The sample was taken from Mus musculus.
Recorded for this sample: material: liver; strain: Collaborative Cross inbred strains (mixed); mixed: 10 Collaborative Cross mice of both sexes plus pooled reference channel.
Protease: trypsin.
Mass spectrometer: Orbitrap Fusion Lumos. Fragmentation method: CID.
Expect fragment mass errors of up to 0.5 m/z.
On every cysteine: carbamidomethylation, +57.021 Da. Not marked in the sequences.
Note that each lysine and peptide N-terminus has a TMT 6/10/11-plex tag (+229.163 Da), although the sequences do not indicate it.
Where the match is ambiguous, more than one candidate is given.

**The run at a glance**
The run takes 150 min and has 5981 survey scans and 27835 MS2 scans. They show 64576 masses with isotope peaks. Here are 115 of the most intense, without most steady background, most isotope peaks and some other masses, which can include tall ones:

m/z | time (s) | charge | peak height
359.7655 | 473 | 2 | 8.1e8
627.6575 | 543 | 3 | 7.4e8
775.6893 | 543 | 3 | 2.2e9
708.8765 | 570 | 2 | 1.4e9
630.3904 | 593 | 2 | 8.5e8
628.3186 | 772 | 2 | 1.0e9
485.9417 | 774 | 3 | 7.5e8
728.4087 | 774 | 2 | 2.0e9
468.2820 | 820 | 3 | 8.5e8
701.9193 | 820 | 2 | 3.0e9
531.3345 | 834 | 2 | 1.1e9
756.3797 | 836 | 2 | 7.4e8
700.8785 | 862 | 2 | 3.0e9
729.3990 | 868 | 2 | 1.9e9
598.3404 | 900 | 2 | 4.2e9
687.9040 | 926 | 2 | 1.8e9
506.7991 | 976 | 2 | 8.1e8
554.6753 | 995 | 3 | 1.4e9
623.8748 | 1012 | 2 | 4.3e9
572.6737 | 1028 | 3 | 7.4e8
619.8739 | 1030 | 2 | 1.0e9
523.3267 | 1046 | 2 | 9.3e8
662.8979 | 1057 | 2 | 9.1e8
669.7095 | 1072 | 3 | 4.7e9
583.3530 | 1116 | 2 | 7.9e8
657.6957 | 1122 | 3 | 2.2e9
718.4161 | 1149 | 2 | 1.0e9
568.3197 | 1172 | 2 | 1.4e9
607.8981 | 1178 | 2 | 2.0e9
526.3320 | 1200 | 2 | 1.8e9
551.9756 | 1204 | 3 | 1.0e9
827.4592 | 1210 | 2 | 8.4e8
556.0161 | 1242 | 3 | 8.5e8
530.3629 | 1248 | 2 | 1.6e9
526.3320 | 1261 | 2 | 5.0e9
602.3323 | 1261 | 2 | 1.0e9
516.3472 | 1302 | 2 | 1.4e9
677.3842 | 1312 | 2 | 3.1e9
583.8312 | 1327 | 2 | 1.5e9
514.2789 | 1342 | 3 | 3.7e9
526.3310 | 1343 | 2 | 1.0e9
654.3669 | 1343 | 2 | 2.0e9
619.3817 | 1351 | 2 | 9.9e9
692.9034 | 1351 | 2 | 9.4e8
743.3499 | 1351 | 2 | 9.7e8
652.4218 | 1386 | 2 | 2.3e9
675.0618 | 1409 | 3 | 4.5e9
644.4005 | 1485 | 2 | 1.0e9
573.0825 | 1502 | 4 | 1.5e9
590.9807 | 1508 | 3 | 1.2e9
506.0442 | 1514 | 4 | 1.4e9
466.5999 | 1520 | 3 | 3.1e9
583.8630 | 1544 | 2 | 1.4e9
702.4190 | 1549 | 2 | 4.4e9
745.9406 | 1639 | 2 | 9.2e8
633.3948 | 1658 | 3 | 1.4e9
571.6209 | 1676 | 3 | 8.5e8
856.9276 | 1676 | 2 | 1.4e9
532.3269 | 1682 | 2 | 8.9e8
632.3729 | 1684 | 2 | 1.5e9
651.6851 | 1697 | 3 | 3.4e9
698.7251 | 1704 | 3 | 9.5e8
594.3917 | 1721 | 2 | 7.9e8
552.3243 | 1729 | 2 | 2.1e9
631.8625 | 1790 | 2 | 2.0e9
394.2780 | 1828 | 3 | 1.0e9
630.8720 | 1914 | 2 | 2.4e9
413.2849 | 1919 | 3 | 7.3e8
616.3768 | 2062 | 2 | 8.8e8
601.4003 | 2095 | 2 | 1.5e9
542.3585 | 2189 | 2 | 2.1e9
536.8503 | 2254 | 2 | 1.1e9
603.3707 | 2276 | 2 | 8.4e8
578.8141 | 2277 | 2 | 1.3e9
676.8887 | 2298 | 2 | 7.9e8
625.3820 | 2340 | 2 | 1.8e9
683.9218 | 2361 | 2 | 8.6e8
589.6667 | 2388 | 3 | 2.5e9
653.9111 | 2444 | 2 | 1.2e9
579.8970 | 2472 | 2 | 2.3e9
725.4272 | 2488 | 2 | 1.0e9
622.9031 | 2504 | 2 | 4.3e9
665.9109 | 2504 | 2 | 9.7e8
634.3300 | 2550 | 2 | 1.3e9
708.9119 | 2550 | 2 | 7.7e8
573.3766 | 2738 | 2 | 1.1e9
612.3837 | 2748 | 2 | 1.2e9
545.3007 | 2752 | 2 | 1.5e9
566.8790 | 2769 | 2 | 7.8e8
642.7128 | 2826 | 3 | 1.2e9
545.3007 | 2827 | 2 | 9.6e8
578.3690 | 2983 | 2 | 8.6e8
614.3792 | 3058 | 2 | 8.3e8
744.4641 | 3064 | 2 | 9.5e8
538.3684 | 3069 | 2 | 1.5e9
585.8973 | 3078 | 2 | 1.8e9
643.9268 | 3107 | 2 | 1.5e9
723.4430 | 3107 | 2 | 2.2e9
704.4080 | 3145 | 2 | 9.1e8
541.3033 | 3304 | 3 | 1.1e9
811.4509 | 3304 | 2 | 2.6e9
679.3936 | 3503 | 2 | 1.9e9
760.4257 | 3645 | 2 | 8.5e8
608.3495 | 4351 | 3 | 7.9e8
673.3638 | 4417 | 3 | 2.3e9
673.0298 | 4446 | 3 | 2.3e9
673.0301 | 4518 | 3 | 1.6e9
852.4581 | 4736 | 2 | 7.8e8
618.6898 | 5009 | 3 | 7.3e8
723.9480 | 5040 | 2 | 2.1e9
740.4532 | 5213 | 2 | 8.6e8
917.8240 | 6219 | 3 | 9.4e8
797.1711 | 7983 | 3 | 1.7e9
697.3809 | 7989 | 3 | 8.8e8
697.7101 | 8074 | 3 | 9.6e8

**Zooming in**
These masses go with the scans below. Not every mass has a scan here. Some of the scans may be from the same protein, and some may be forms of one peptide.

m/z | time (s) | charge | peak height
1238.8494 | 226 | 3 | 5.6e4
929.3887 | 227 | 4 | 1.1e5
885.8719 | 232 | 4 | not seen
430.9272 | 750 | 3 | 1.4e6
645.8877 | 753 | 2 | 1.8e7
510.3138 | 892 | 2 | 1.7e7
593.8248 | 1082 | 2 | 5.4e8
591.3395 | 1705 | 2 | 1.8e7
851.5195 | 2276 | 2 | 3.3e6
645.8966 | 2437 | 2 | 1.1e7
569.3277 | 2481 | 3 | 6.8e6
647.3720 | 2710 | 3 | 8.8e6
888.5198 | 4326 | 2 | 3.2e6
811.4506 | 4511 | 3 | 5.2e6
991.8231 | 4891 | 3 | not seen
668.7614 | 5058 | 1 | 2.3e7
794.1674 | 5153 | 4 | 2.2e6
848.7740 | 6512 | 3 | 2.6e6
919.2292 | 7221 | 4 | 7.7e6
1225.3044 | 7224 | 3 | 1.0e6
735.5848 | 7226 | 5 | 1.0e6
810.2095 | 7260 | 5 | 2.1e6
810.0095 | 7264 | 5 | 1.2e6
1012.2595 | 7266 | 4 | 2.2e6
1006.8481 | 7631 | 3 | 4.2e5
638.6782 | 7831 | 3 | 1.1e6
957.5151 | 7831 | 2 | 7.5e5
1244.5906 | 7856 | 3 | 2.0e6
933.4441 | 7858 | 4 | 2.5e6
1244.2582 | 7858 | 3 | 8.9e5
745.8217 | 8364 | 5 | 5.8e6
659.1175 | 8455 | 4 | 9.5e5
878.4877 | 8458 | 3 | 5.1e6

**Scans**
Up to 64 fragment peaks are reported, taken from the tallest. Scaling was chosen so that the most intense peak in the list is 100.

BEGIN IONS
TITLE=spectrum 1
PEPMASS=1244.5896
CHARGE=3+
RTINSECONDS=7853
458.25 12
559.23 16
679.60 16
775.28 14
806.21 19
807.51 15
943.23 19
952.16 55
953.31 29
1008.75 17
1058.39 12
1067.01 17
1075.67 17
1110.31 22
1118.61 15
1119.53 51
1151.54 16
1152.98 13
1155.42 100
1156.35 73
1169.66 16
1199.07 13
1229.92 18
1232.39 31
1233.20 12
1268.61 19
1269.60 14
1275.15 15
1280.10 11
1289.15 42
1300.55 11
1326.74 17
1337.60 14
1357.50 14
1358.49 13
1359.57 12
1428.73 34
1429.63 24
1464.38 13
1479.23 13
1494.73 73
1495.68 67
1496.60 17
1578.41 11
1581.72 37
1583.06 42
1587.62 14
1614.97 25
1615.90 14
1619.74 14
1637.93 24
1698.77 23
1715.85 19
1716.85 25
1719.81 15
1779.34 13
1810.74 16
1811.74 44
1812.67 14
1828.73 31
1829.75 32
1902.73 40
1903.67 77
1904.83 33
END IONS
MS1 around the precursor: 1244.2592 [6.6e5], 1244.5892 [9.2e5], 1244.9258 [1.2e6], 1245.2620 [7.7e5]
Fragment matches: 458.25 y(4) | 559.23 y(5) +T | 775.28 y(7) +SE | 1058.39 y(10) +GPE | 1155.42 y(11) +P | 1268.61 y(12) +L | 1494.73 y(14) +PE | 1581.72 y(15) +S | 1902.73 y(18) +PSH | 952.16 y(18)++ | 1008.75 y(19)++ +L | 807.51 b(5) | 1716.85 b(13) | 1119.53 b(18)++ | 1232.39 b(20)++ +PE | 1289.15 b(21)++ +L | 1479.23 b(25)++ | 1637.93 b(28)++ +SET | 1779.34 b(31)++ +PGE | 1698.77 b(13)-H2O | 1811.74 b(14)-H2O | 1067.01 b(17)-H2O++ | 1280.10 b(21)-H2O++ | 1578.41 b(27)-H2O++ | 1587.62 b(27)++ or a(12) | 1156.35 y(11) isotope | 1269.60 y(12) isotope | 1495.68 y(14) isotope | 1812.67 b(14)-H2O isotope
Leading candidate: DFN(deam)SIFSEMGAWTLPSHSPELPGPESETPGER - 0.25
From: HCLS1-associated protein X-1 (Hax1, O35387), if the peptide is right

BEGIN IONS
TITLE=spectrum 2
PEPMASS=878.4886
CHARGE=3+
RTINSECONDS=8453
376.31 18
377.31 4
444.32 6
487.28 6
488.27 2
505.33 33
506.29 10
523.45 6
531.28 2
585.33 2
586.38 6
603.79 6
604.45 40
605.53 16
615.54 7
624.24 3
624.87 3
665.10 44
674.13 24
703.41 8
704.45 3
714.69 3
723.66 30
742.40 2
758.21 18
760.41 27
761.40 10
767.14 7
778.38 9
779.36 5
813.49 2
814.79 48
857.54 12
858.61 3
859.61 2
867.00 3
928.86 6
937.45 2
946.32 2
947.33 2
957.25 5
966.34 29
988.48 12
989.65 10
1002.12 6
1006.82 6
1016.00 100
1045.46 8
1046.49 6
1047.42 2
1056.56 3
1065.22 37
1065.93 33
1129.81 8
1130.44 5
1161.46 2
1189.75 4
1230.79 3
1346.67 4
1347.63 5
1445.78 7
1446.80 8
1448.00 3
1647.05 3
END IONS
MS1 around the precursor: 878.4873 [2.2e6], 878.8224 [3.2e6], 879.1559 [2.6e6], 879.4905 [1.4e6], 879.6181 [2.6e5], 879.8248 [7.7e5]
Fragment matches: 376.31 y(1) +K | 505.33 y(2) +E | 604.45 y(3) +V | 703.41 y(4) +V | 760.41 y(5) +G | 988.48 y(7) +LD | 444.32 b(2) +TL | 531.28 b(3) +S | 778.38 b(5) +SC | 946.32 b(7) +PA | 1045.46 b(8) +V | 624.24 b(10)++ +DS | 1346.67 b(11) +V | 674.13 b(11)++ | 1445.78 b(12) +V | 723.66 b(12)++ | 767.14 b(13)++ +S | 937.45 b(16)++ +LLD | 966.34 b(17)++ +G | 1016.00 b(18)++ +V | 1065.22 b(19)++ +V | 1129.81 b(20)++ +E | 487.28 y(2)-H2O | 586.38 y(3)-H2O | 742.40 y(5)-H2O | 665.10 b(11)-H2O++ | 758.21 b(13)-H2O++ | 814.79 b(14)-H2O++ | 857.54 y(6)-H2O or b(6)-H2O | 377.31 y(1) isotope | 488.27 y(2)-H2O isotope | 506.29 y(2) isotope | 605.53 y(3) isotope | 704.45 y(4) isotope | 761.40 y(5) isotope | 779.36 b(5) isotope | 1046.49 b(8) isotope
Leading candidate: TLSSCPAVDSVVSLLDGVVEK - 0.99
From: E3 ubiquitin-protein transferase MAEA (Maea, Q4VC33)

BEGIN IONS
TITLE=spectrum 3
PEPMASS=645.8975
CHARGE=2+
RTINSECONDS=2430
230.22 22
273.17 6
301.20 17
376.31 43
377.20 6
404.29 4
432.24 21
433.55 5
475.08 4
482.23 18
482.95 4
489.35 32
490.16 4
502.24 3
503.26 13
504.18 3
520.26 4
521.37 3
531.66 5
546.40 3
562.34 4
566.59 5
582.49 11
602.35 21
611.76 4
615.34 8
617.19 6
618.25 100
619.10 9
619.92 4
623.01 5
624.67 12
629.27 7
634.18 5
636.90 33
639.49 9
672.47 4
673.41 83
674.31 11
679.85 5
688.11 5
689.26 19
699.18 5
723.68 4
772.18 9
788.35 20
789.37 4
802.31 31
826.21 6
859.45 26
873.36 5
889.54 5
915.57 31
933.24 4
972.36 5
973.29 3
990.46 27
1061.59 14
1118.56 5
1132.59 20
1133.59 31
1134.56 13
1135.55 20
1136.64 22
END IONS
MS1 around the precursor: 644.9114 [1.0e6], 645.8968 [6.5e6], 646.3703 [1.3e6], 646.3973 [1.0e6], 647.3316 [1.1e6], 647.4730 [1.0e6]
Fragment matches: 376.31 y(1) +K | 489.35 y(2) +L | 602.35 y(3) +L | 673.41 y(4) +A | 788.35 y(5) +D | 859.45 y(6) +A | 990.46 y(7) +M | 301.20 b(1) +A | 432.24 b(2) +M | 503.26 b(3) +A | 618.25 b(4) +D | 689.26 b(5) +A | 802.31 b(6) +L | 915.57 b(7) +L | 273.17 a(1) | 404.29 a(2) | 636.90 parent-H2O++ | 377.20 y(1) isotope | 490.16 y(2) isotope | 504.18 b(3) isotope | 619.10 b(4) isotope | 674.31 y(4) isotope | 789.37 y(5) isotope
Leading candidate: AMADALLK - 0.99
From: Serine hydroxymethyltransferase, mitochondrial (Shmt2, Q9CZN7)

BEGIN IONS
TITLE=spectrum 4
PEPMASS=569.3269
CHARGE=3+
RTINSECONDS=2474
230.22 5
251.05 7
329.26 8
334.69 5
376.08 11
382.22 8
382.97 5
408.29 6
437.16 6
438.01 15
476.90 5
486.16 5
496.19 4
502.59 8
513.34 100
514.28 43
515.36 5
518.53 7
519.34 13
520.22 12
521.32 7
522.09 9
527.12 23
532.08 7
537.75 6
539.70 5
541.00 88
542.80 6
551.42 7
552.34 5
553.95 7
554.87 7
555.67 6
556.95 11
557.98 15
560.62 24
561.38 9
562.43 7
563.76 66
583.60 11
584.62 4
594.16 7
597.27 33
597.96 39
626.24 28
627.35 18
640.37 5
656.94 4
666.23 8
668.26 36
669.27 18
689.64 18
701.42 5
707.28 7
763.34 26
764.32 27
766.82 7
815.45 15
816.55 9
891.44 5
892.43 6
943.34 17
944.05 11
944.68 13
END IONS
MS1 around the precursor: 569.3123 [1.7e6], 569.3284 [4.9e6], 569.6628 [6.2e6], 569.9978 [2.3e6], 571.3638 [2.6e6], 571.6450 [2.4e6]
Fragment matches: 513.34 y(4) | 626.24 y(5) +L | 763.34 y(6) +H | 382.22 y(6)++ | 891.44 y(7) +Q | 583.60 y(10)++ +GAF | 689.64 y(12)++ +PN | 329.26 b(1) +V | 668.26 b(5) | 815.45 b(6) +F | 943.34 b(7) +Q | 541.00 b(8)++ +H | 496.19 y(4)-NH3 | 522.09 b(3)-H2O | 597.27 b(4) or b(9)++ | 514.28 y(4) isotope | 669.27 b(5) isotope | 816.55 b(6) isotope
Leading candidate: VPNGAFQHLPQLR - 0.99
From: Leucine-rich repeat-containing protein 3 (Lrrc3, P59034)

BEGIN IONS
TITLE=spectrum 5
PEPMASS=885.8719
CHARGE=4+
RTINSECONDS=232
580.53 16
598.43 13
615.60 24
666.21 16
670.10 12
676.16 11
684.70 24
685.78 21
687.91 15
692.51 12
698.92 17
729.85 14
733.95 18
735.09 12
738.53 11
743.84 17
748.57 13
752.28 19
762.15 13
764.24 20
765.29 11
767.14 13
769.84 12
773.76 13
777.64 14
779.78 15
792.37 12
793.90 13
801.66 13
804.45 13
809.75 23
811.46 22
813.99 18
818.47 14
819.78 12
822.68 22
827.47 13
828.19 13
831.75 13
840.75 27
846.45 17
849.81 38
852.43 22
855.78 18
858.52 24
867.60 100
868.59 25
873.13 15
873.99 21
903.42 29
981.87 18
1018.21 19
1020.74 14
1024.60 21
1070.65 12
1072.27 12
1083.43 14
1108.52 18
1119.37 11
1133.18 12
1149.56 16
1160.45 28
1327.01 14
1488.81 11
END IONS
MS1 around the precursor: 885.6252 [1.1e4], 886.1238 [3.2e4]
Fragment matches: 676.16 y(6) | 804.45 y(7) +Q | 903.42 b(5) | 1160.45 b(7) +QE | 1133.18 b(16)++
Leading candidate: QQECQQESQQECQQESQQESQQESQQG - 0.60
From: Protein S100-A16 (S100a16, Q9D708), if the peptide is right

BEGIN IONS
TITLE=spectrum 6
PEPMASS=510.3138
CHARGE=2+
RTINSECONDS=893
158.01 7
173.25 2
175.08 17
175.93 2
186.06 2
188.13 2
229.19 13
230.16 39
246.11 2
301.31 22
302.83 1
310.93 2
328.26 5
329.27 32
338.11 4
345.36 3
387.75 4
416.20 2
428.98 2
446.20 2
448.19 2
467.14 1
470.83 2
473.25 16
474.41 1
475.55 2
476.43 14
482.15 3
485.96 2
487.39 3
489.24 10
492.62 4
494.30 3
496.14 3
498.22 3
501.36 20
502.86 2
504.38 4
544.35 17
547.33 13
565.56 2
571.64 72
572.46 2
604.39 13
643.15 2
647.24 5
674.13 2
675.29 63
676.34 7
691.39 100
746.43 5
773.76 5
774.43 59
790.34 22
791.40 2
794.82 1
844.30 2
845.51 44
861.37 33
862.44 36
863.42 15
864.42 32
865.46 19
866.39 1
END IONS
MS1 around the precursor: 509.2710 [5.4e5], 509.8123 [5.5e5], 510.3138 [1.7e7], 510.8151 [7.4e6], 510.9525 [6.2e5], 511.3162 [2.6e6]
Fragment matches: 175.08 y(1) +R | 246.11 y(2) +A | 345.36 y(3) +V | 473.25 y(5) +GA | 544.35 y(6) +A | 691.39 y(7) +F | 329.27 b(1) +V | 476.43 b(2) +F | 547.33 b(3) +A | 604.39 b(4) +G | 675.29 b(5) +A | 774.43 b(6) +V | 845.51 b(7) +A | 158.01 y(1)-NH3 | 229.19 y(2)-NH3 | 328.26 y(3)-NH3 | 301.31 a(1) | 501.36 parent-H2O++ | 474.41 y(5) isotope | 676.34 b(5) isotope
Leading candidate: VFAGAVAR - 0.99
From: Serine protease hepsin (Hpn, O35453)

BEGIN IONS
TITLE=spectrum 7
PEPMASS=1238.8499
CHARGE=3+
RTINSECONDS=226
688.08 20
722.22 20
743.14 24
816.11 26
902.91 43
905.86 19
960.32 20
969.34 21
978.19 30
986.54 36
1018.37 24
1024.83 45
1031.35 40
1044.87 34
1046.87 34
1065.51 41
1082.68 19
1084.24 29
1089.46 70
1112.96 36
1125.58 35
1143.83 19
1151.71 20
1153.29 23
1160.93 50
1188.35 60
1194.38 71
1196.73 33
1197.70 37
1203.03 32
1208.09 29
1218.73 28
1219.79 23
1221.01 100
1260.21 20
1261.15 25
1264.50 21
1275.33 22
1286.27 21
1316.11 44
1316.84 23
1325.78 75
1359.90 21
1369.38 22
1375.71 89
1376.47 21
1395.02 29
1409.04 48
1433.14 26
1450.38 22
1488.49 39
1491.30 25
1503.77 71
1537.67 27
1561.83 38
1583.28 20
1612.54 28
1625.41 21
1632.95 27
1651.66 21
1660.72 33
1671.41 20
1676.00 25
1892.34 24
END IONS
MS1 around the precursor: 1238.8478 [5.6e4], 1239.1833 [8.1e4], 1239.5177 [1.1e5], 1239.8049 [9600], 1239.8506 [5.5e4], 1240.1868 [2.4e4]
Fragment matches: 722.22 y(7) | 978.19 y(9) +QQ | 1065.51 y(10) +S | 1194.38 y(11) +E | 1537.67 y(14) +SQQ | 1031.35 b(6) | 1375.71 b(9) +ESQ | 1503.77 b(10) +Q | 1632.95 b(11) +E | 1024.83 b(14)++ +CQQ | 1089.46 b(15)++ +E | 1261.15 b(18)++ +SQQ | 1325.78 b(19)++ +E | 1369.38 b(20)++ +S | 1433.14 b(21)++ +Q | 1561.83 b(23)++ +QE | 1188.35 b(17)-H2O++ | 1316.84 b(19)-H2O++
Leading candidate: QQECQQESQQECQQESQQESQQESQQGSS - 0.90
From: Protein S100-A16 (S100a16, Q9D708)

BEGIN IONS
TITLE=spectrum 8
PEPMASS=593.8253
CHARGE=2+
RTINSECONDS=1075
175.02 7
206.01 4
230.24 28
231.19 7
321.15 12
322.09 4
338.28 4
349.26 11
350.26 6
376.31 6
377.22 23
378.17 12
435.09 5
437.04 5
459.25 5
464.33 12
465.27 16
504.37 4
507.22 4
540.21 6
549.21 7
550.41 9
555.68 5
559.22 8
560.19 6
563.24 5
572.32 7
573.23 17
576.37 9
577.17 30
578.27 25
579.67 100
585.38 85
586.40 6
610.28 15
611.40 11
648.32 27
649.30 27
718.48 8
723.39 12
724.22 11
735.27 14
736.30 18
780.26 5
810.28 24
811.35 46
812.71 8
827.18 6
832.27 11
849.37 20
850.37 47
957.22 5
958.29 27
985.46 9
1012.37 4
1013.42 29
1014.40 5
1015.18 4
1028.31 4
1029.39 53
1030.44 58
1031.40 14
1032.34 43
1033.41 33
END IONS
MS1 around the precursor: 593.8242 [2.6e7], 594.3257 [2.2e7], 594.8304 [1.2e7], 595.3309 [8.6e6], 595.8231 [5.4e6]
Fragment matches: 175.02 y(1) +R | 338.28 y(2) +Y | 610.28 y(5) +ASN | 723.39 y(6) +I | 810.28 y(7) +S | 377.22 b(1) +F | 464.33 b(2) +S | 577.17 b(3) +I | 648.32 b(4) +A | 735.27 b(5) +S | 849.37 b(6) +N | 1012.37 b(7) +Y | 321.15 y(2)-NH3 | 435.09 y(3)-NH3 | 559.22 b(3)-H2O | 832.27 b(6)-NH3 | 349.26 a(1) | 549.21 a(3)
Leading candidate: FSIASNYR - 0.99
From: Serine protease inhibitor A3K (Serpina3k, P07759)

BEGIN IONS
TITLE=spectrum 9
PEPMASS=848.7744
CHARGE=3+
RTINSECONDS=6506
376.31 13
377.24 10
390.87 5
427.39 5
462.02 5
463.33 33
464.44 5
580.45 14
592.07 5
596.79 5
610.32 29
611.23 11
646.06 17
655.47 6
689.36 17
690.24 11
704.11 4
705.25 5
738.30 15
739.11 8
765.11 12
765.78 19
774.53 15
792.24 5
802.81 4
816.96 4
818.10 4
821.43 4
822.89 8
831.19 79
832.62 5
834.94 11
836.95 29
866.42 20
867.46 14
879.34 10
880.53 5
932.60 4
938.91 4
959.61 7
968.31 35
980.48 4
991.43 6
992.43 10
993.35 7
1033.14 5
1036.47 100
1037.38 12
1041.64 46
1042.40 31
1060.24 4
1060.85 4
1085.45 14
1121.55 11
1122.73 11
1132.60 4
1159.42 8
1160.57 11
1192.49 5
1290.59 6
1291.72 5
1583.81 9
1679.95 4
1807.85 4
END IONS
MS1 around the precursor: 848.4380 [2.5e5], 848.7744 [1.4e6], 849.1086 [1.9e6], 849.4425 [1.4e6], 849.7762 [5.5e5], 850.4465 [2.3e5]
Fragment matches: 376.31 y(1) +K | 463.33 y(2) +S | 610.32 y(3) +F | 738.30 y(4) +Q | 866.42 y(5) +Q | 1036.47 y(17)++ | 1159.42 b(9) | 580.45 b(9)++ | 1290.59 b(10) +M | 646.06 b(10)++ | 689.36 b(11)++ +S | 968.31 b(16)++ | 1041.64 b(17)++ +F | 1085.45 b(18)++ +S | 774.53 b(13)-H2O++ | 831.19 b(14)-H2O++ | 464.44 y(2) isotope | 611.23 y(3) isotope | 739.11 y(4) isotope | 867.46 y(5) isotope | 1291.72 b(10) isotope
Leading candidate: FPLGGDDEVMSSTLQQFSK - 0.99
From: DCC-interacting protein 13-alpha (Appl1, Q8K3H0)

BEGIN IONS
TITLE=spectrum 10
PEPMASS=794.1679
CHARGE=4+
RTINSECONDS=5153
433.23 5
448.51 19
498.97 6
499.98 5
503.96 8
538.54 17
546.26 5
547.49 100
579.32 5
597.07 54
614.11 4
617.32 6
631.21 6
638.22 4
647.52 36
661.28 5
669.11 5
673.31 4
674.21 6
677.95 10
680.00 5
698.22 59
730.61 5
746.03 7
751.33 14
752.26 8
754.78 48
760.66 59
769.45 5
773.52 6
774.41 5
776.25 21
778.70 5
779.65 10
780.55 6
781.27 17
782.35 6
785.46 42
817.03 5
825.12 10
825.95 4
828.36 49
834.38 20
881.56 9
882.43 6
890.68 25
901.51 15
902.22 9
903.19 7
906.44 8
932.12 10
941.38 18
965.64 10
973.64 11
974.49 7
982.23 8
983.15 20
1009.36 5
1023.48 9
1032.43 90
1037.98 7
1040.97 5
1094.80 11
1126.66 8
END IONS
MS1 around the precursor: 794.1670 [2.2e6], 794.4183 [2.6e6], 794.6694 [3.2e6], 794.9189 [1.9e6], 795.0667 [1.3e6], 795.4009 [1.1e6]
Fragment matches: 433.23 y(2) +GK | 661.28 y(4) +LD | 448.51 y(6)++ +PH | 547.49 y(8)++ +PT | 597.07 y(9)++ +V | 647.52 y(10)++ +T | 698.22 y(11)++ +T | 754.78 y(12)++ +I | 828.36 y(13)++ +F | 901.51 y(14)++ +F | 965.64 y(15)++ +Q | 1094.80 y(18)++ +NGS | 546.26 b(3) +MAN | 617.32 b(4) +A | 674.21 b(5) +G | 760.66 b(13)++ | 890.68 b(15)++ +FI | 941.38 b(16)++ +T | 751.33 b(13)-H2O++ | 825.12 b(14)-H2O++ | 881.56 b(15)-H2O++ | 932.12 b(16)-H2O++ | 834.38 y(21)+++ or b(14)++
Leading candidate: MANAGPNTNGSQFFITTVPTPHLDGK - 0.99
From: Peptidyl-prolyl cis-trans isomerase D (Ppid, Q9CR16)

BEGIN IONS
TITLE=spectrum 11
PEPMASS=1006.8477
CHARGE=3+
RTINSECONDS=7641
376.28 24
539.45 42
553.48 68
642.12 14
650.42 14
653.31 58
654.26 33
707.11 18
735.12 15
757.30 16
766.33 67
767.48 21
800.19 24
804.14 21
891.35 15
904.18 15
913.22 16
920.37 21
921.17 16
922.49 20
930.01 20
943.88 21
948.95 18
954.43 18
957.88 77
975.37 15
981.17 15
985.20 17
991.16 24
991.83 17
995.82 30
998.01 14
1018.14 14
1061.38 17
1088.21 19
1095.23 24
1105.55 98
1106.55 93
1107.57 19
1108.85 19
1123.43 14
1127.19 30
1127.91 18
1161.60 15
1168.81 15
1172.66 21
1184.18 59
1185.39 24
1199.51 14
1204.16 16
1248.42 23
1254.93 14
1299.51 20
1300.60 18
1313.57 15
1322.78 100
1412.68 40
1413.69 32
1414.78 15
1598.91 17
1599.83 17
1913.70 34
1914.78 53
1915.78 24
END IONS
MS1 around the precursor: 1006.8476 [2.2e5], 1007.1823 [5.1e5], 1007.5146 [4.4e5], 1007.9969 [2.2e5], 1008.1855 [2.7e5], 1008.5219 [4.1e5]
Fragment matches: 376.28 y(1) +K | 539.45 y(2) +Y | 653.31 y(3) +N | 766.33 y(4) +L | 1105.55 y(7) +PEL | 553.48 y(7)++ | 804.14 y(12)++ | 757.30 b(5) | 920.37 b(6) +Y | 1299.51 b(9) +TYD | 650.42 b(9)++ | 1412.68 b(10) +L | 735.12 b(11)++ +G | 800.19 b(12)++ +E | 1913.70 b(15) +EDA | 957.88 b(15)++ | 1127.19 b(18)++ +PEL | 1061.38 b(17)-H2O++ | 654.26 y(3) isotope | 767.48 y(4) isotope | 1300.60 b(9) isotope | 1413.69 b(10) isotope
Leading candidate: LDLADYTYDLGEEDAPELLNYK - 0.99
From: Bone morphogenetic protein 1 (Bmp1, P98063)

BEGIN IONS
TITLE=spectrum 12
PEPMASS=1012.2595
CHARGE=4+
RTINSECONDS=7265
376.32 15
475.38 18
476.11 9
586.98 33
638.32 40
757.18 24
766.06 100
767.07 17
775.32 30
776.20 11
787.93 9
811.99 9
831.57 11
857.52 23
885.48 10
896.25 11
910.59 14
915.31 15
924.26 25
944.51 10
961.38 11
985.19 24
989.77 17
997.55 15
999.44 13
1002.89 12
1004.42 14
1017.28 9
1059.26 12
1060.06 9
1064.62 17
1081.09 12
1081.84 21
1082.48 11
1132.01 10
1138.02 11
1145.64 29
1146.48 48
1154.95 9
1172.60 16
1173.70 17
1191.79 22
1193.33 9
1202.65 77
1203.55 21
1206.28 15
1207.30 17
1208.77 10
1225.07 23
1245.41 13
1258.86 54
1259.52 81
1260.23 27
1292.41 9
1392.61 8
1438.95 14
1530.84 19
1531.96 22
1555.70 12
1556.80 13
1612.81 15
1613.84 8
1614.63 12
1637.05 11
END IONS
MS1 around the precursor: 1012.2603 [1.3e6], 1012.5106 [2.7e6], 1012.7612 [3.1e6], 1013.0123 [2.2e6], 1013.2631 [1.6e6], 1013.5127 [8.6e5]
Fragment matches: 376.32 y(1) +K | 475.38 y(2) +V | 638.32 y(3) +Y | 775.32 y(4) +H | 1172.60 y(8) | 586.98 y(8)++ | 1530.84 y(11) +PCT | 766.06 y(11)++ | 857.52 b(6) | 1392.61 b(10) | 1555.70 b(11) +Y | 1612.81 b(12) +G | 924.26 b(14)++ +PH | 1017.28 b(15)++ +W | 1081.09 b(16)++ +Q | 1145.64 b(17)++ +E | 1258.86 b(19)++ +II | 1208.77 y(18)-H2O++ | 1193.33 b(18)-H2O++ | 885.48 y(20)+++ or y(5)-H2O | 776.20 y(4) isotope | 1531.96 y(11) isotope | 1556.80 b(11) isotope | 1613.84 b(12) isotope
Leading candidate: AALEQDMAFWYGPHWQEIIPCTPATQHYVK - 0.99
From: Heme oxygenase 1 (Hmox1, P14901)

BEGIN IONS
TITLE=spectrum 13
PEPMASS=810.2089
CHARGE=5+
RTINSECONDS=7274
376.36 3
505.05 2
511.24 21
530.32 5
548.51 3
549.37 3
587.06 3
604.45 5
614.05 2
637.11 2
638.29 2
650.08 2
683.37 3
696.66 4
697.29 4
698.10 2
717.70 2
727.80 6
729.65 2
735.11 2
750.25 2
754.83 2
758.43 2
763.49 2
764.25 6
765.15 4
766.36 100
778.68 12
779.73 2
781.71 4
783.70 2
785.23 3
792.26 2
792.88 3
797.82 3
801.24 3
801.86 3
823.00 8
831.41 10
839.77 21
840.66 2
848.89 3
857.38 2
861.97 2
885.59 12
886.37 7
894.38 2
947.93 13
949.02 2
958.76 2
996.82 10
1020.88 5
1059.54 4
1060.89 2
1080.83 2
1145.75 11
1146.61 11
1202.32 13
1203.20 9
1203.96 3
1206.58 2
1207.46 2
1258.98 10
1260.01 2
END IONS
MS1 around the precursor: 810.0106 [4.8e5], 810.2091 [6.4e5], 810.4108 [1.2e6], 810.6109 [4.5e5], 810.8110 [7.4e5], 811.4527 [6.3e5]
Fragment matches: 376.36 y(1) +K | 638.29 y(3) +YV | 766.36 y(11)++ | 831.41 y(19)+++ | 947.93 y(21)+++ +WY | 996.82 y(22)+++ +F | 857.38 b(6) | 1059.54 b(8) +MA | 1206.58 b(9) +F | 778.68 b(11)++ +WY | 1145.75 b(17)++ | 1202.32 b(18)++ +I | 1258.98 b(19)++ +I | 758.43 y(4)-NH3 | 885.59 y(5)-H2O or y(20)+++ | 1207.46 b(9) isotope
Leading candidate: AALEQDMAFWYGPHWQEIIPCTPATQHYVK at M+1 - 0.95
From: Heme oxygenase 1 (Hmox1, P14901)

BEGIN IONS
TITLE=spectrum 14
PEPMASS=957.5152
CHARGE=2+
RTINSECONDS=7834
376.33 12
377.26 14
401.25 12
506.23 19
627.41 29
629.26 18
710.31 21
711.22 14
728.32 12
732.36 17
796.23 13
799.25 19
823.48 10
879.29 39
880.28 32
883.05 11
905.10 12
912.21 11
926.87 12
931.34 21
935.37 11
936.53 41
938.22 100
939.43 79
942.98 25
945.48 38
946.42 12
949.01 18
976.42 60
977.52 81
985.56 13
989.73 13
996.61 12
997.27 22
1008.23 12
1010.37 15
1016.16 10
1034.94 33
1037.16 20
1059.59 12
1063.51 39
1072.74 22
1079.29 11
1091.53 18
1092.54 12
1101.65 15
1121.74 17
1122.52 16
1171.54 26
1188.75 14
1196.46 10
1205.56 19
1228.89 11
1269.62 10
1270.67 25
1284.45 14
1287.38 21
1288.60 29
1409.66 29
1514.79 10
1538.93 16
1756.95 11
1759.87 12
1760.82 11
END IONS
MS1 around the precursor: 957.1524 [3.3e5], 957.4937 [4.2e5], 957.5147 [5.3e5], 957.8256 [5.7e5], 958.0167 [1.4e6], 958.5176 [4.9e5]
Fragment matches: 401.25 y(3) +ILR | 627.41 y(5) +PE | 976.42 y(8) +YSV | 1091.53 y(9) +D | 377.26 b(1) +F | 506.23 b(2) +E | 710.31 b(4) +GF | 823.48 b(5) +L | 938.22 b(6) +D | 1101.65 b(7) +Y | 1287.38 b(9) +SV | 1269.62 b(9)-H2O | 1092.54 y(9) isotope
Leading candidate: FEGFLDYSVPEILR - 0.99
From: ATP-dependent RNA helicase DHX29 (Dhx29, Q6PGC1)

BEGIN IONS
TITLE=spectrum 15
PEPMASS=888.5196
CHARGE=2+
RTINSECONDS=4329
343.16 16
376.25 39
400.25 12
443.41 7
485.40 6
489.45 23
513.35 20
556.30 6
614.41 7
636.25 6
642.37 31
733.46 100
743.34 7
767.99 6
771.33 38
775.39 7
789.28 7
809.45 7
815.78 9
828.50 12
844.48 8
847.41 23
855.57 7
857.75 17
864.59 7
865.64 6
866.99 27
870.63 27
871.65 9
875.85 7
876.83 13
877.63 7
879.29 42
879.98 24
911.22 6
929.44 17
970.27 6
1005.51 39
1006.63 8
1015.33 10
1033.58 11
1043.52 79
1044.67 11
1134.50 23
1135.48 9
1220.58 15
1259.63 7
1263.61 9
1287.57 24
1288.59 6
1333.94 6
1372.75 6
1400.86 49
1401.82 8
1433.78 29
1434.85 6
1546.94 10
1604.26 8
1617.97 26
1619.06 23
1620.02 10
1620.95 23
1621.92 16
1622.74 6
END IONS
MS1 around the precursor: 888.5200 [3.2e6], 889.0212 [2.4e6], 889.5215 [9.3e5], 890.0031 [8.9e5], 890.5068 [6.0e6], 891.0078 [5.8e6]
Fragment matches: 376.25 y(1) +K | 489.45 y(2) +I | 636.25 y(3) +F | 733.46 y(4) +P | 847.41 y(5) +N | 1005.51 y(7) +GT | 1134.50 y(8) +E | 1263.61 y(9) +E | 1433.78 y(11) +GL | 343.16 b(1) +L | 400.25 b(2) +G | 513.35 b(3) +L | 642.37 b(4) +E | 771.33 b(5) +E | 828.50 b(6) +G | 929.44 b(7) +T | 1043.52 b(8) +N | 1287.57 b(10) +PF | 1400.86 b(11) +I | 485.40 a(3) | 614.41 a(4) | 743.34 a(5) | 1259.63 a(10) | 1372.75 a(11) | 879.29 parent-H2O++ | 1006.63 y(7) isotope | 1044.67 b(8) isotope | 1135.48 y(8) isotope | 1288.59 b(10) isotope | 1401.82 b(11) isotope | 1434.85 y(11) isotope
Leading candidate: LGLEEGTNPFIK - 0.99
From: Non-receptor tyrosine-protein kinase TYK2 (Tyk2, Q9R117)

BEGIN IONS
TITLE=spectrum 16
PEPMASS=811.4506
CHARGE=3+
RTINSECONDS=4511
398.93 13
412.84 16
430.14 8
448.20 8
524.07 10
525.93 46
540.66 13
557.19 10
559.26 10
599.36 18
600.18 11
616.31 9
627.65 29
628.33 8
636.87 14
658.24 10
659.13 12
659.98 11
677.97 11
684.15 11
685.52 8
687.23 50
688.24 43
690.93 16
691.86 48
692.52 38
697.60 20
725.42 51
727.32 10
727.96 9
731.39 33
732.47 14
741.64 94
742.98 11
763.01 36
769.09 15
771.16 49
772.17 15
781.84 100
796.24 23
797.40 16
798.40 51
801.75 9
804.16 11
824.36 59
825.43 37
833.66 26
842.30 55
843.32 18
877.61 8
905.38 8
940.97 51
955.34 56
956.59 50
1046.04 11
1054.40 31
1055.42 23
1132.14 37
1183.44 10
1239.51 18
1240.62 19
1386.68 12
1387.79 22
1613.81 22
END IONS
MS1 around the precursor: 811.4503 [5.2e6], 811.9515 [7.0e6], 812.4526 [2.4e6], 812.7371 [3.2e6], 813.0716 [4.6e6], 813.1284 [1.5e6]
Fragment matches: nothing assigned
Leading candidate: no peptide assigned

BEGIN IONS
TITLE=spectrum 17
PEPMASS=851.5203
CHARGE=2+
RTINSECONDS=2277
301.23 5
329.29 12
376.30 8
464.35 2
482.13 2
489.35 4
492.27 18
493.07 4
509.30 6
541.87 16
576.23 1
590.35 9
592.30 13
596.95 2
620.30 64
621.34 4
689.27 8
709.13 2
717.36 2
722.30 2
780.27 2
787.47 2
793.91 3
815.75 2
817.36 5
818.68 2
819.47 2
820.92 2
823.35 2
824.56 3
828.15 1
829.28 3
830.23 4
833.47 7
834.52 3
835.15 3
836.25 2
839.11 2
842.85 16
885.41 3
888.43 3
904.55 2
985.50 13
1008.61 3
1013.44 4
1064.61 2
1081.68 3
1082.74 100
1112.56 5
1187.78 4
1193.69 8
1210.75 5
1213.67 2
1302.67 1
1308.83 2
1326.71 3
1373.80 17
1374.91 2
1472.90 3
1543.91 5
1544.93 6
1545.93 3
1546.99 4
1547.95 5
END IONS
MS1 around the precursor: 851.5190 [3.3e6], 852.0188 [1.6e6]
Fragment matches: 376.30 y(1) +K | 489.35 y(2) +L | 590.35 y(3) +T | 817.36 y(5) +QV | 888.43 y(6) +A | 985.50 y(7) +P | 1082.74 y(8) +P | 541.87 y(8)++ | 1210.75 y(9) +Q | 1373.80 y(10) +Y | 329.29 b(1) +V | 492.27 b(2) +Y | 620.30 b(3) +Q | 717.36 b(4) +P | 885.41 b(6) +PA | 1013.44 b(7) +Q | 1112.56 b(8) +V | 1213.67 b(9) +T | 1326.71 b(10) +L | 1064.61 y(8)-H2O | 1193.69 y(9)-NH3 | 301.23 a(1) | 464.35 a(2) | 592.30 a(3) | 493.07 b(2) isotope | 621.34 b(3) isotope | 1374.91 y(10) isotope
Leading candidate: VYQPPAQVTLK - 0.99
From: Intercellular adhesion molecule 2 (Icam2, P35330)

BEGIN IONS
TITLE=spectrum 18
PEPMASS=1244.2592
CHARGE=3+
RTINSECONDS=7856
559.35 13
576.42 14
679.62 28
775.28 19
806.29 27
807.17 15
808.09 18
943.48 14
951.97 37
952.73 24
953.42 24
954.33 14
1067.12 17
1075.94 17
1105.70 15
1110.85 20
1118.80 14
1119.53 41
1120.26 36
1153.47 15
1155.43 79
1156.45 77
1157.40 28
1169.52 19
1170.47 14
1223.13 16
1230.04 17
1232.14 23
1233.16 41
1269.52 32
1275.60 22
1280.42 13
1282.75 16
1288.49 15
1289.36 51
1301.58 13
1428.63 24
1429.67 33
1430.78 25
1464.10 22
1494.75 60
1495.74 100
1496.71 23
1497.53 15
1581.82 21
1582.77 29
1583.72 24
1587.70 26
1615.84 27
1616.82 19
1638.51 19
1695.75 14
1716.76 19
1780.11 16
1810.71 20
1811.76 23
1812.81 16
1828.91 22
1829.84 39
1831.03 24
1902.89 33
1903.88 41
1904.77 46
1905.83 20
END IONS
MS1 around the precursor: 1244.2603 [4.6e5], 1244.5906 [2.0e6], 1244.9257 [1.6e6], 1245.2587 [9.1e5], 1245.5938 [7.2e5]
Fragment matches: 559.35 y(5) | 775.28 y(7) +SE | 1155.43 y(11) | 1494.75 y(14) +PEL | 1581.82 y(15) +S | 1902.89 y(18) +PSH | 951.97 y(18)++ | 806.29 b(5) | 953.42 b(6) +F | 1169.52 b(8) +SE | 1428.63 b(11) +MGA | 1828.91 b(14) +WTL | 1075.94 b(17)++ +PSH | 1119.53 b(18)++ +S | 1232.14 b(20)++ +PE | 1288.49 b(21)++ +L | 1223.13 b(20)-H2O++ | 807.17 b(5) isotope | 954.33 b(6) isotope | 1170.47 b(8) isotope | 1903.88 y(18) isotope
Leading candidate: DFNSIFSEMGAWTLPSHSPELPGPESETPGER - 0.90
From: HCLS1-associated protein X-1 (Hax1, O35387)

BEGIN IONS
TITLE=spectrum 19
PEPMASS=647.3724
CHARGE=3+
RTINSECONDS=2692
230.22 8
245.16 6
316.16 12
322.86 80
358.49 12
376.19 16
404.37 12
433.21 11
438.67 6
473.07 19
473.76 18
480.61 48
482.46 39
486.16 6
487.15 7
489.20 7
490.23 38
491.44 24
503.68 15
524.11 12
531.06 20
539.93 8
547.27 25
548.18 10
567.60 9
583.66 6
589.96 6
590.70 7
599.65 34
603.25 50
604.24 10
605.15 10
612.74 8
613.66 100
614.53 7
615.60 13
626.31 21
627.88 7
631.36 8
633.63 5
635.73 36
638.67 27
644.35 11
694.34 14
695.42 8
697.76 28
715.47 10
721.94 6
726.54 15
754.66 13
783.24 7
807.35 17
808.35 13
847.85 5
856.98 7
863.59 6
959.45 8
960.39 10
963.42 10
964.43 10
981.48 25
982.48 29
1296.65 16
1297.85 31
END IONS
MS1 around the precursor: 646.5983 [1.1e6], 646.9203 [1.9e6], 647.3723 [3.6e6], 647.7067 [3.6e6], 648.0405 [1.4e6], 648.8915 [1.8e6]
Fragment matches: 376.19 y(1) +K | 433.21 y(2) +G | 490.23 y(3) +G | 547.27 y(4) +G | 644.35 y(5) +P | 322.86 y(5)++ | 715.47 y(6) +A | 959.45 y(8) +PF | 480.61 y(8)++ | 524.11 y(9)++ +S | 567.60 y(10)++ +S | 694.34 b(4) | 807.35 b(5) +I | 404.37 b(5)++ | 981.48 b(7) +SS | 539.93 b(8)++ +P | 613.66 b(9)++ +F | 1296.65 b(10) +A | 697.76 b(11)++ +P | 754.66 b(13)++ +GG | 626.31 y(5)-H2O | 482.46 b(7)-H2O++ | 548.18 y(4) isotope | 695.42 b(4) isotope
Leading candidate: HDLVISSPFAPGGGK - 0.99
From: Phosphatidylinositol-glycan-specific phospholipase D (Gpld1, Q8VCU2)

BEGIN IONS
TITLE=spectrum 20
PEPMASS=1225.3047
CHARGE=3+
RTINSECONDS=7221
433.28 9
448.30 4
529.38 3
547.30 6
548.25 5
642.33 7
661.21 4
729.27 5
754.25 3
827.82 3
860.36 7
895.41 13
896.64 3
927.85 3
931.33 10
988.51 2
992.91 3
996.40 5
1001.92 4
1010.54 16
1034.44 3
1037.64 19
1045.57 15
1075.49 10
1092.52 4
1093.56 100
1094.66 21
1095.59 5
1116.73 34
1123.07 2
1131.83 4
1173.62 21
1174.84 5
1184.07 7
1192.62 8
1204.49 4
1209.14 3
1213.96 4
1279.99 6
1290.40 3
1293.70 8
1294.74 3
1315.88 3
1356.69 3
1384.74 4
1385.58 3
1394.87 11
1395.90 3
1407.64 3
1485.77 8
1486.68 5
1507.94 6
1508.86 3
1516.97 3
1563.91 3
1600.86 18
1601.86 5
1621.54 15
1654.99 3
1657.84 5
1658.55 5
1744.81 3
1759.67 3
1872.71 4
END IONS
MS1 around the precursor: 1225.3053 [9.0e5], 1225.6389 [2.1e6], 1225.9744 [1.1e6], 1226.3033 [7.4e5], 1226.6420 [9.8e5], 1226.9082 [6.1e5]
Compared with scan 10, this peptide measures about 500.25 Da heavier. Recurring here: that scan's y(2), y(4), y(6)++ and y(8)++. Moved by the same mass, divided by the ion's charge: scan 10's b(13)++ to 1010.54 (b(18)++ here).
Fragment matches: 433.28 y(2) +GK | 661.21 y(4) +LD | 895.41 y(6) +PH | 448.30 y(6)++ | 996.40 y(7) +T | 1093.56 y(8) +P | 547.30 y(8)++ | 1192.62 y(9) +V | 1293.70 y(10) +T | 1394.87 y(11) +T | 1654.99 y(13) +FI | 1037.64 y(17)++ | 1407.64 y(25)++ | 1516.97 y(27)++ +SM | 1658.55 y(30)++ +GLL | 529.38 b(3) +EGL | 642.33 b(4) +L | 729.27 b(5) +S | 860.36 b(6) +M | 931.33 b(7) +A | 1045.57 b(8) +N | 1116.73 b(9) +A | 1173.62 b(10) +G | 1384.74 b(12) +PN | 1485.77 b(13) +T | 1600.86 b(14) +N(deam) | 1657.84 b(15) +G | 1744.81 b(16) +S | 1872.71 b(17) +Q | 1010.54 b(18)++ +F | 1563.91 b(28)++ | 1621.54 b(29)++ +D | 1356.69 a(12) | 1094.66 y(8) isotope | 1294.74 y(10) isotope | 1385.58 b(12) isotope | 1395.90 y(11) isotope | 1486.68 b(13) isotope | 1601.86 b(14) isotope
Leading candidate: EGLLSMANAGPNTN(deam)GSQFFITTVPTPHLDGK - 0.90 or EGLLSMANAGPN(deam)TNGSQFFITTVPTPHLDGK - 0.10
These differ only in where the modification sits.
From: Peptidyl-prolyl cis-trans isomerase D (Ppid, Q9CR16)

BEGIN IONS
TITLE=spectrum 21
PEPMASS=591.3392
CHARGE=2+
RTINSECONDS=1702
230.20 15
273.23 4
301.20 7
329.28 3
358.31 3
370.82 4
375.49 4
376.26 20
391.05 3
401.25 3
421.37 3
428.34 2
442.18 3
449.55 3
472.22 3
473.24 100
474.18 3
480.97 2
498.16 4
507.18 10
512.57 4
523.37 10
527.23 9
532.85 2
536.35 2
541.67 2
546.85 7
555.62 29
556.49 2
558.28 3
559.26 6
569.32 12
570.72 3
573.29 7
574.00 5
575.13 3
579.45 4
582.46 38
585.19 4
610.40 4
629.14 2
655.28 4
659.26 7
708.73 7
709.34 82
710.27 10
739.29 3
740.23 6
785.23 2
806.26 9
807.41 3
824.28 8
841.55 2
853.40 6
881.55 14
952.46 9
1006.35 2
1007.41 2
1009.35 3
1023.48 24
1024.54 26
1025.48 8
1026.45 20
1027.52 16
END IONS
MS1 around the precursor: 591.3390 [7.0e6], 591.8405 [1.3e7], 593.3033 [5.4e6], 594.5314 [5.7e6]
Fragment matches: 709.34 y(5) | 824.28 y(6) +D | 881.55 y(7) +G | 301.20 b(1) +A | 358.31 b(2) +G | 473.24 b(3) +D | 610.40 b(4) +H | 442.18 y(3)-NH3 | 273.23 a(1) | 582.46 parent-H2O++ | 474.18 b(3) isotope | 710.27 y(5) isotope
Leading candidate: AGDHIRQR - 0.95
From: Importin-4 (Ipo4, Q8VI75)

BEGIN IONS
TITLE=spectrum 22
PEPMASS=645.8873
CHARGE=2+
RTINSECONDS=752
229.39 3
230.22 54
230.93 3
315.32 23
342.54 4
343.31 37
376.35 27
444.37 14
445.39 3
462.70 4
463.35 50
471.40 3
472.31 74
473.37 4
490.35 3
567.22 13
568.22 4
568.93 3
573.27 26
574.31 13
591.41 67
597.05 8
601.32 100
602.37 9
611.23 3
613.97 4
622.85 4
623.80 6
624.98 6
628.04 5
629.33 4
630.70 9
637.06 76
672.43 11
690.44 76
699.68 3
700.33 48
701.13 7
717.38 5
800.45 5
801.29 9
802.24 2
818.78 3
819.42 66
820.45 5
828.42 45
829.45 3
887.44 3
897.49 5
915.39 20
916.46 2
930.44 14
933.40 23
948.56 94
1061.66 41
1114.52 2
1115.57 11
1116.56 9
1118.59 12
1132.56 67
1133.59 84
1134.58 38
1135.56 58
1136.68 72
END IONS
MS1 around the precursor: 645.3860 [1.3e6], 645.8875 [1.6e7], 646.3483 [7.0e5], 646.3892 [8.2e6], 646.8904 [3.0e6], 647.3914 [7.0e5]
Fragment matches: 376.35 y(1) +K | 463.35 y(2) +S | 591.41 y(3) +Q | 690.44 y(4) +V | 819.42 y(5) +E | 948.56 y(6) +E | 343.31 b(1) +L | 472.31 b(2) +E | 601.32 b(3) +E | 700.33 b(4) +V | 828.42 b(5) +Q | 915.39 b(6) +S | 930.44 y(6)-H2O | 897.49 b(6)-H2O | 315.32 a(1) | 444.37 a(2) | 800.45 a(5) | 573.27 a(3) or y(3)-H2O | 672.43 y(4)-H2O or a(4) | 637.06 parent-H2O++ | 473.37 b(2) isotope | 602.37 b(3) isotope | 701.13 b(4) isotope | 820.45 y(5) isotope | 829.45 b(5) isotope | 916.46 b(6) isotope
Leading candidate: LEEVQSK - 0.99
From: N-acetylgalactosamine kinase (Galk2, Q68FH4)

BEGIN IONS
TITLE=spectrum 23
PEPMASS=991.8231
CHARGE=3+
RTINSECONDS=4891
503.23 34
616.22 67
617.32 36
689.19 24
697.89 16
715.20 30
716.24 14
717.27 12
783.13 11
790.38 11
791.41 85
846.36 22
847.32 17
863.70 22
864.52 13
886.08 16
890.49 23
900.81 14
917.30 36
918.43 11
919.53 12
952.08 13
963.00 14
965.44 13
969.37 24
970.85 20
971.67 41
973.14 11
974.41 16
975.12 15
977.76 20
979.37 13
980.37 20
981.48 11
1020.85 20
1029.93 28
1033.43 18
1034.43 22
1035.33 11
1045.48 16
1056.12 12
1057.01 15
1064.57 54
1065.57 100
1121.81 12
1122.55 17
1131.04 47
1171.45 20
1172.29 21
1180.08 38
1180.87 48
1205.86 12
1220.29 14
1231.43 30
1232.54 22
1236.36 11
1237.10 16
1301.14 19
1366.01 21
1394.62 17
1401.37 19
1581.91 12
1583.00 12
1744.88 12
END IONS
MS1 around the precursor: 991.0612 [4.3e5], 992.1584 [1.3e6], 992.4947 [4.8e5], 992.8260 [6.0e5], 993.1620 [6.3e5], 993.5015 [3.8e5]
Fragment matches: 503.23 y(4) | 616.22 y(5) +L | 715.20 y(6) +V | 846.36 y(7) +M | 917.30 y(8) +A | 1045.48 y(9) +Q | 970.85 y(17)++ | 689.19 b(4) | 790.38 b(5) +T | 1033.43 b(7) +GW | 900.81 b(14)++ | 1064.57 b(17)++ +QQA | 1236.36 b(20)++ +MVL | 716.24 y(6) isotope | 918.43 y(8) isotope
Leading candidate: VCTVTGWGNTQFYGQQAMVLQEAR - 0.90
From: Serine protease hepsin (Hpn, O35453)

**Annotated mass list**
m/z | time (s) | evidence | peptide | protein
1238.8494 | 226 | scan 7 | QQECQQESQQECQQESQQESQQESQQGSS | S100a16
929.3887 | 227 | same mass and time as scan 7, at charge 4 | QQECQQESQQECQQESQQESQQESQQGSS | S100a16
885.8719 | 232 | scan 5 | QQECQQESQQECQQESQQESQQESQQG (uncertain) | S100a16, if the peptide is right
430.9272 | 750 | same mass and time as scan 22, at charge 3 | LEEVQSK | Galk2
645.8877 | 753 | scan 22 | LEEVQSK | Galk2
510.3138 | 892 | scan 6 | VFAGAVAR | Hpn
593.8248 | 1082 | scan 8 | FSIASNYR | Serpina3k
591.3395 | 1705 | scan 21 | AGDHIRQR | Ipo4
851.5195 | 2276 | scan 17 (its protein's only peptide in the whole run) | VYQPPAQVTLK | Icam2 (rests on one peptide)
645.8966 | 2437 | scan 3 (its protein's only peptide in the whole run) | AMADALLK | Shmt2 (rests on one peptide)
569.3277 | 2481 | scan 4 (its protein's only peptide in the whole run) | VPNGAFQHLPQLR | Lrrc3 (rests on one peptide)
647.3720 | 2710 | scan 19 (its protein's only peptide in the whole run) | HDLVISSPFAPGGGK | Gpld1 (rests on one peptide)
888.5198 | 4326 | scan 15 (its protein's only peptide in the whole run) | LGLEEGTNPFIK | Tyk2 (rests on one peptide)
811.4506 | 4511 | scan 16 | unassigned | -
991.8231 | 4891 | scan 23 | VCTVTGWGNTQFYGQQAMVLQEAR | Hpn
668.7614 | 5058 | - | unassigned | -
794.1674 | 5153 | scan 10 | MANAGPNTNGSQFFITTVPTPHLDGK | Ppid
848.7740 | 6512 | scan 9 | FPLGGDDEVMSSTLQQFSK | Appl1
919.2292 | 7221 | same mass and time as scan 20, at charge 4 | EGLLSMANAGPNTN(deam)GSQFFITTVPTPHLDGK (site uncertain) | Ppid
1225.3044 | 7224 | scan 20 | EGLLSMANAGPNTN(deam)GSQFFITTVPTPHLDGK (site uncertain) | Ppid
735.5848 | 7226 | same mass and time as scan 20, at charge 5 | EGLLSMANAGPNTN(deam)GSQFFITTVPTPHLDGK (site uncertain) | Ppid
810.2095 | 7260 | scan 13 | AALEQDMAFWYGPHWQEIIPCTPATQHYVK at M+1 | Hmox1
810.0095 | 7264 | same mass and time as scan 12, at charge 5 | AALEQDMAFWYGPHWQEIIPCTPATQHYVK | Hmox1
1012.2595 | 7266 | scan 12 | AALEQDMAFWYGPHWQEIIPCTPATQHYVK | Hmox1
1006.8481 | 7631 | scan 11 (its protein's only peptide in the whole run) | LDLADYTYDLGEEDAPELLNYK | Bmp1 (rests on one peptide)
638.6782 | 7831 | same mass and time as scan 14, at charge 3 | FEGFLDYSVPEILR | Dhx29
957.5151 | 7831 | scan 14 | FEGFLDYSVPEILR | Dhx29
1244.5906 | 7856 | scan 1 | DFN(deam)SIFSEMGAWTLPSHSPELPGPESETPGER (only a guess) | Hax1, if the peptide is right
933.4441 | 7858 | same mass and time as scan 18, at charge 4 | DFNSIFSEMGAWTLPSHSPELPGPESETPGER | Hax1
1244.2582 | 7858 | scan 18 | DFNSIFSEMGAWTLPSHSPELPGPESETPGER | Hax1
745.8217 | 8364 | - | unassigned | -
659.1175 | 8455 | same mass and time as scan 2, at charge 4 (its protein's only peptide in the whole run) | TLSSCPAVDSVVSLLDGVVEK | Maea (rests on one peptide)
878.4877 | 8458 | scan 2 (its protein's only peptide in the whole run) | TLSSCPAVDSVVSLLDGVVEK | Maea (rests on one peptide)

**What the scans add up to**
- Scans 6 and 23: 2 peptides of Serine protease hepsin (Hpn, O35453). These scans cover residues 236-243 and 309-332 of its 436 residues.
- Scans 10 and 20: 2 peptides of Peptidyl-prolyl cis-trans isomerase D (Ppid, Q9CR16). These scans cover residues 115-145 of its 370 residues.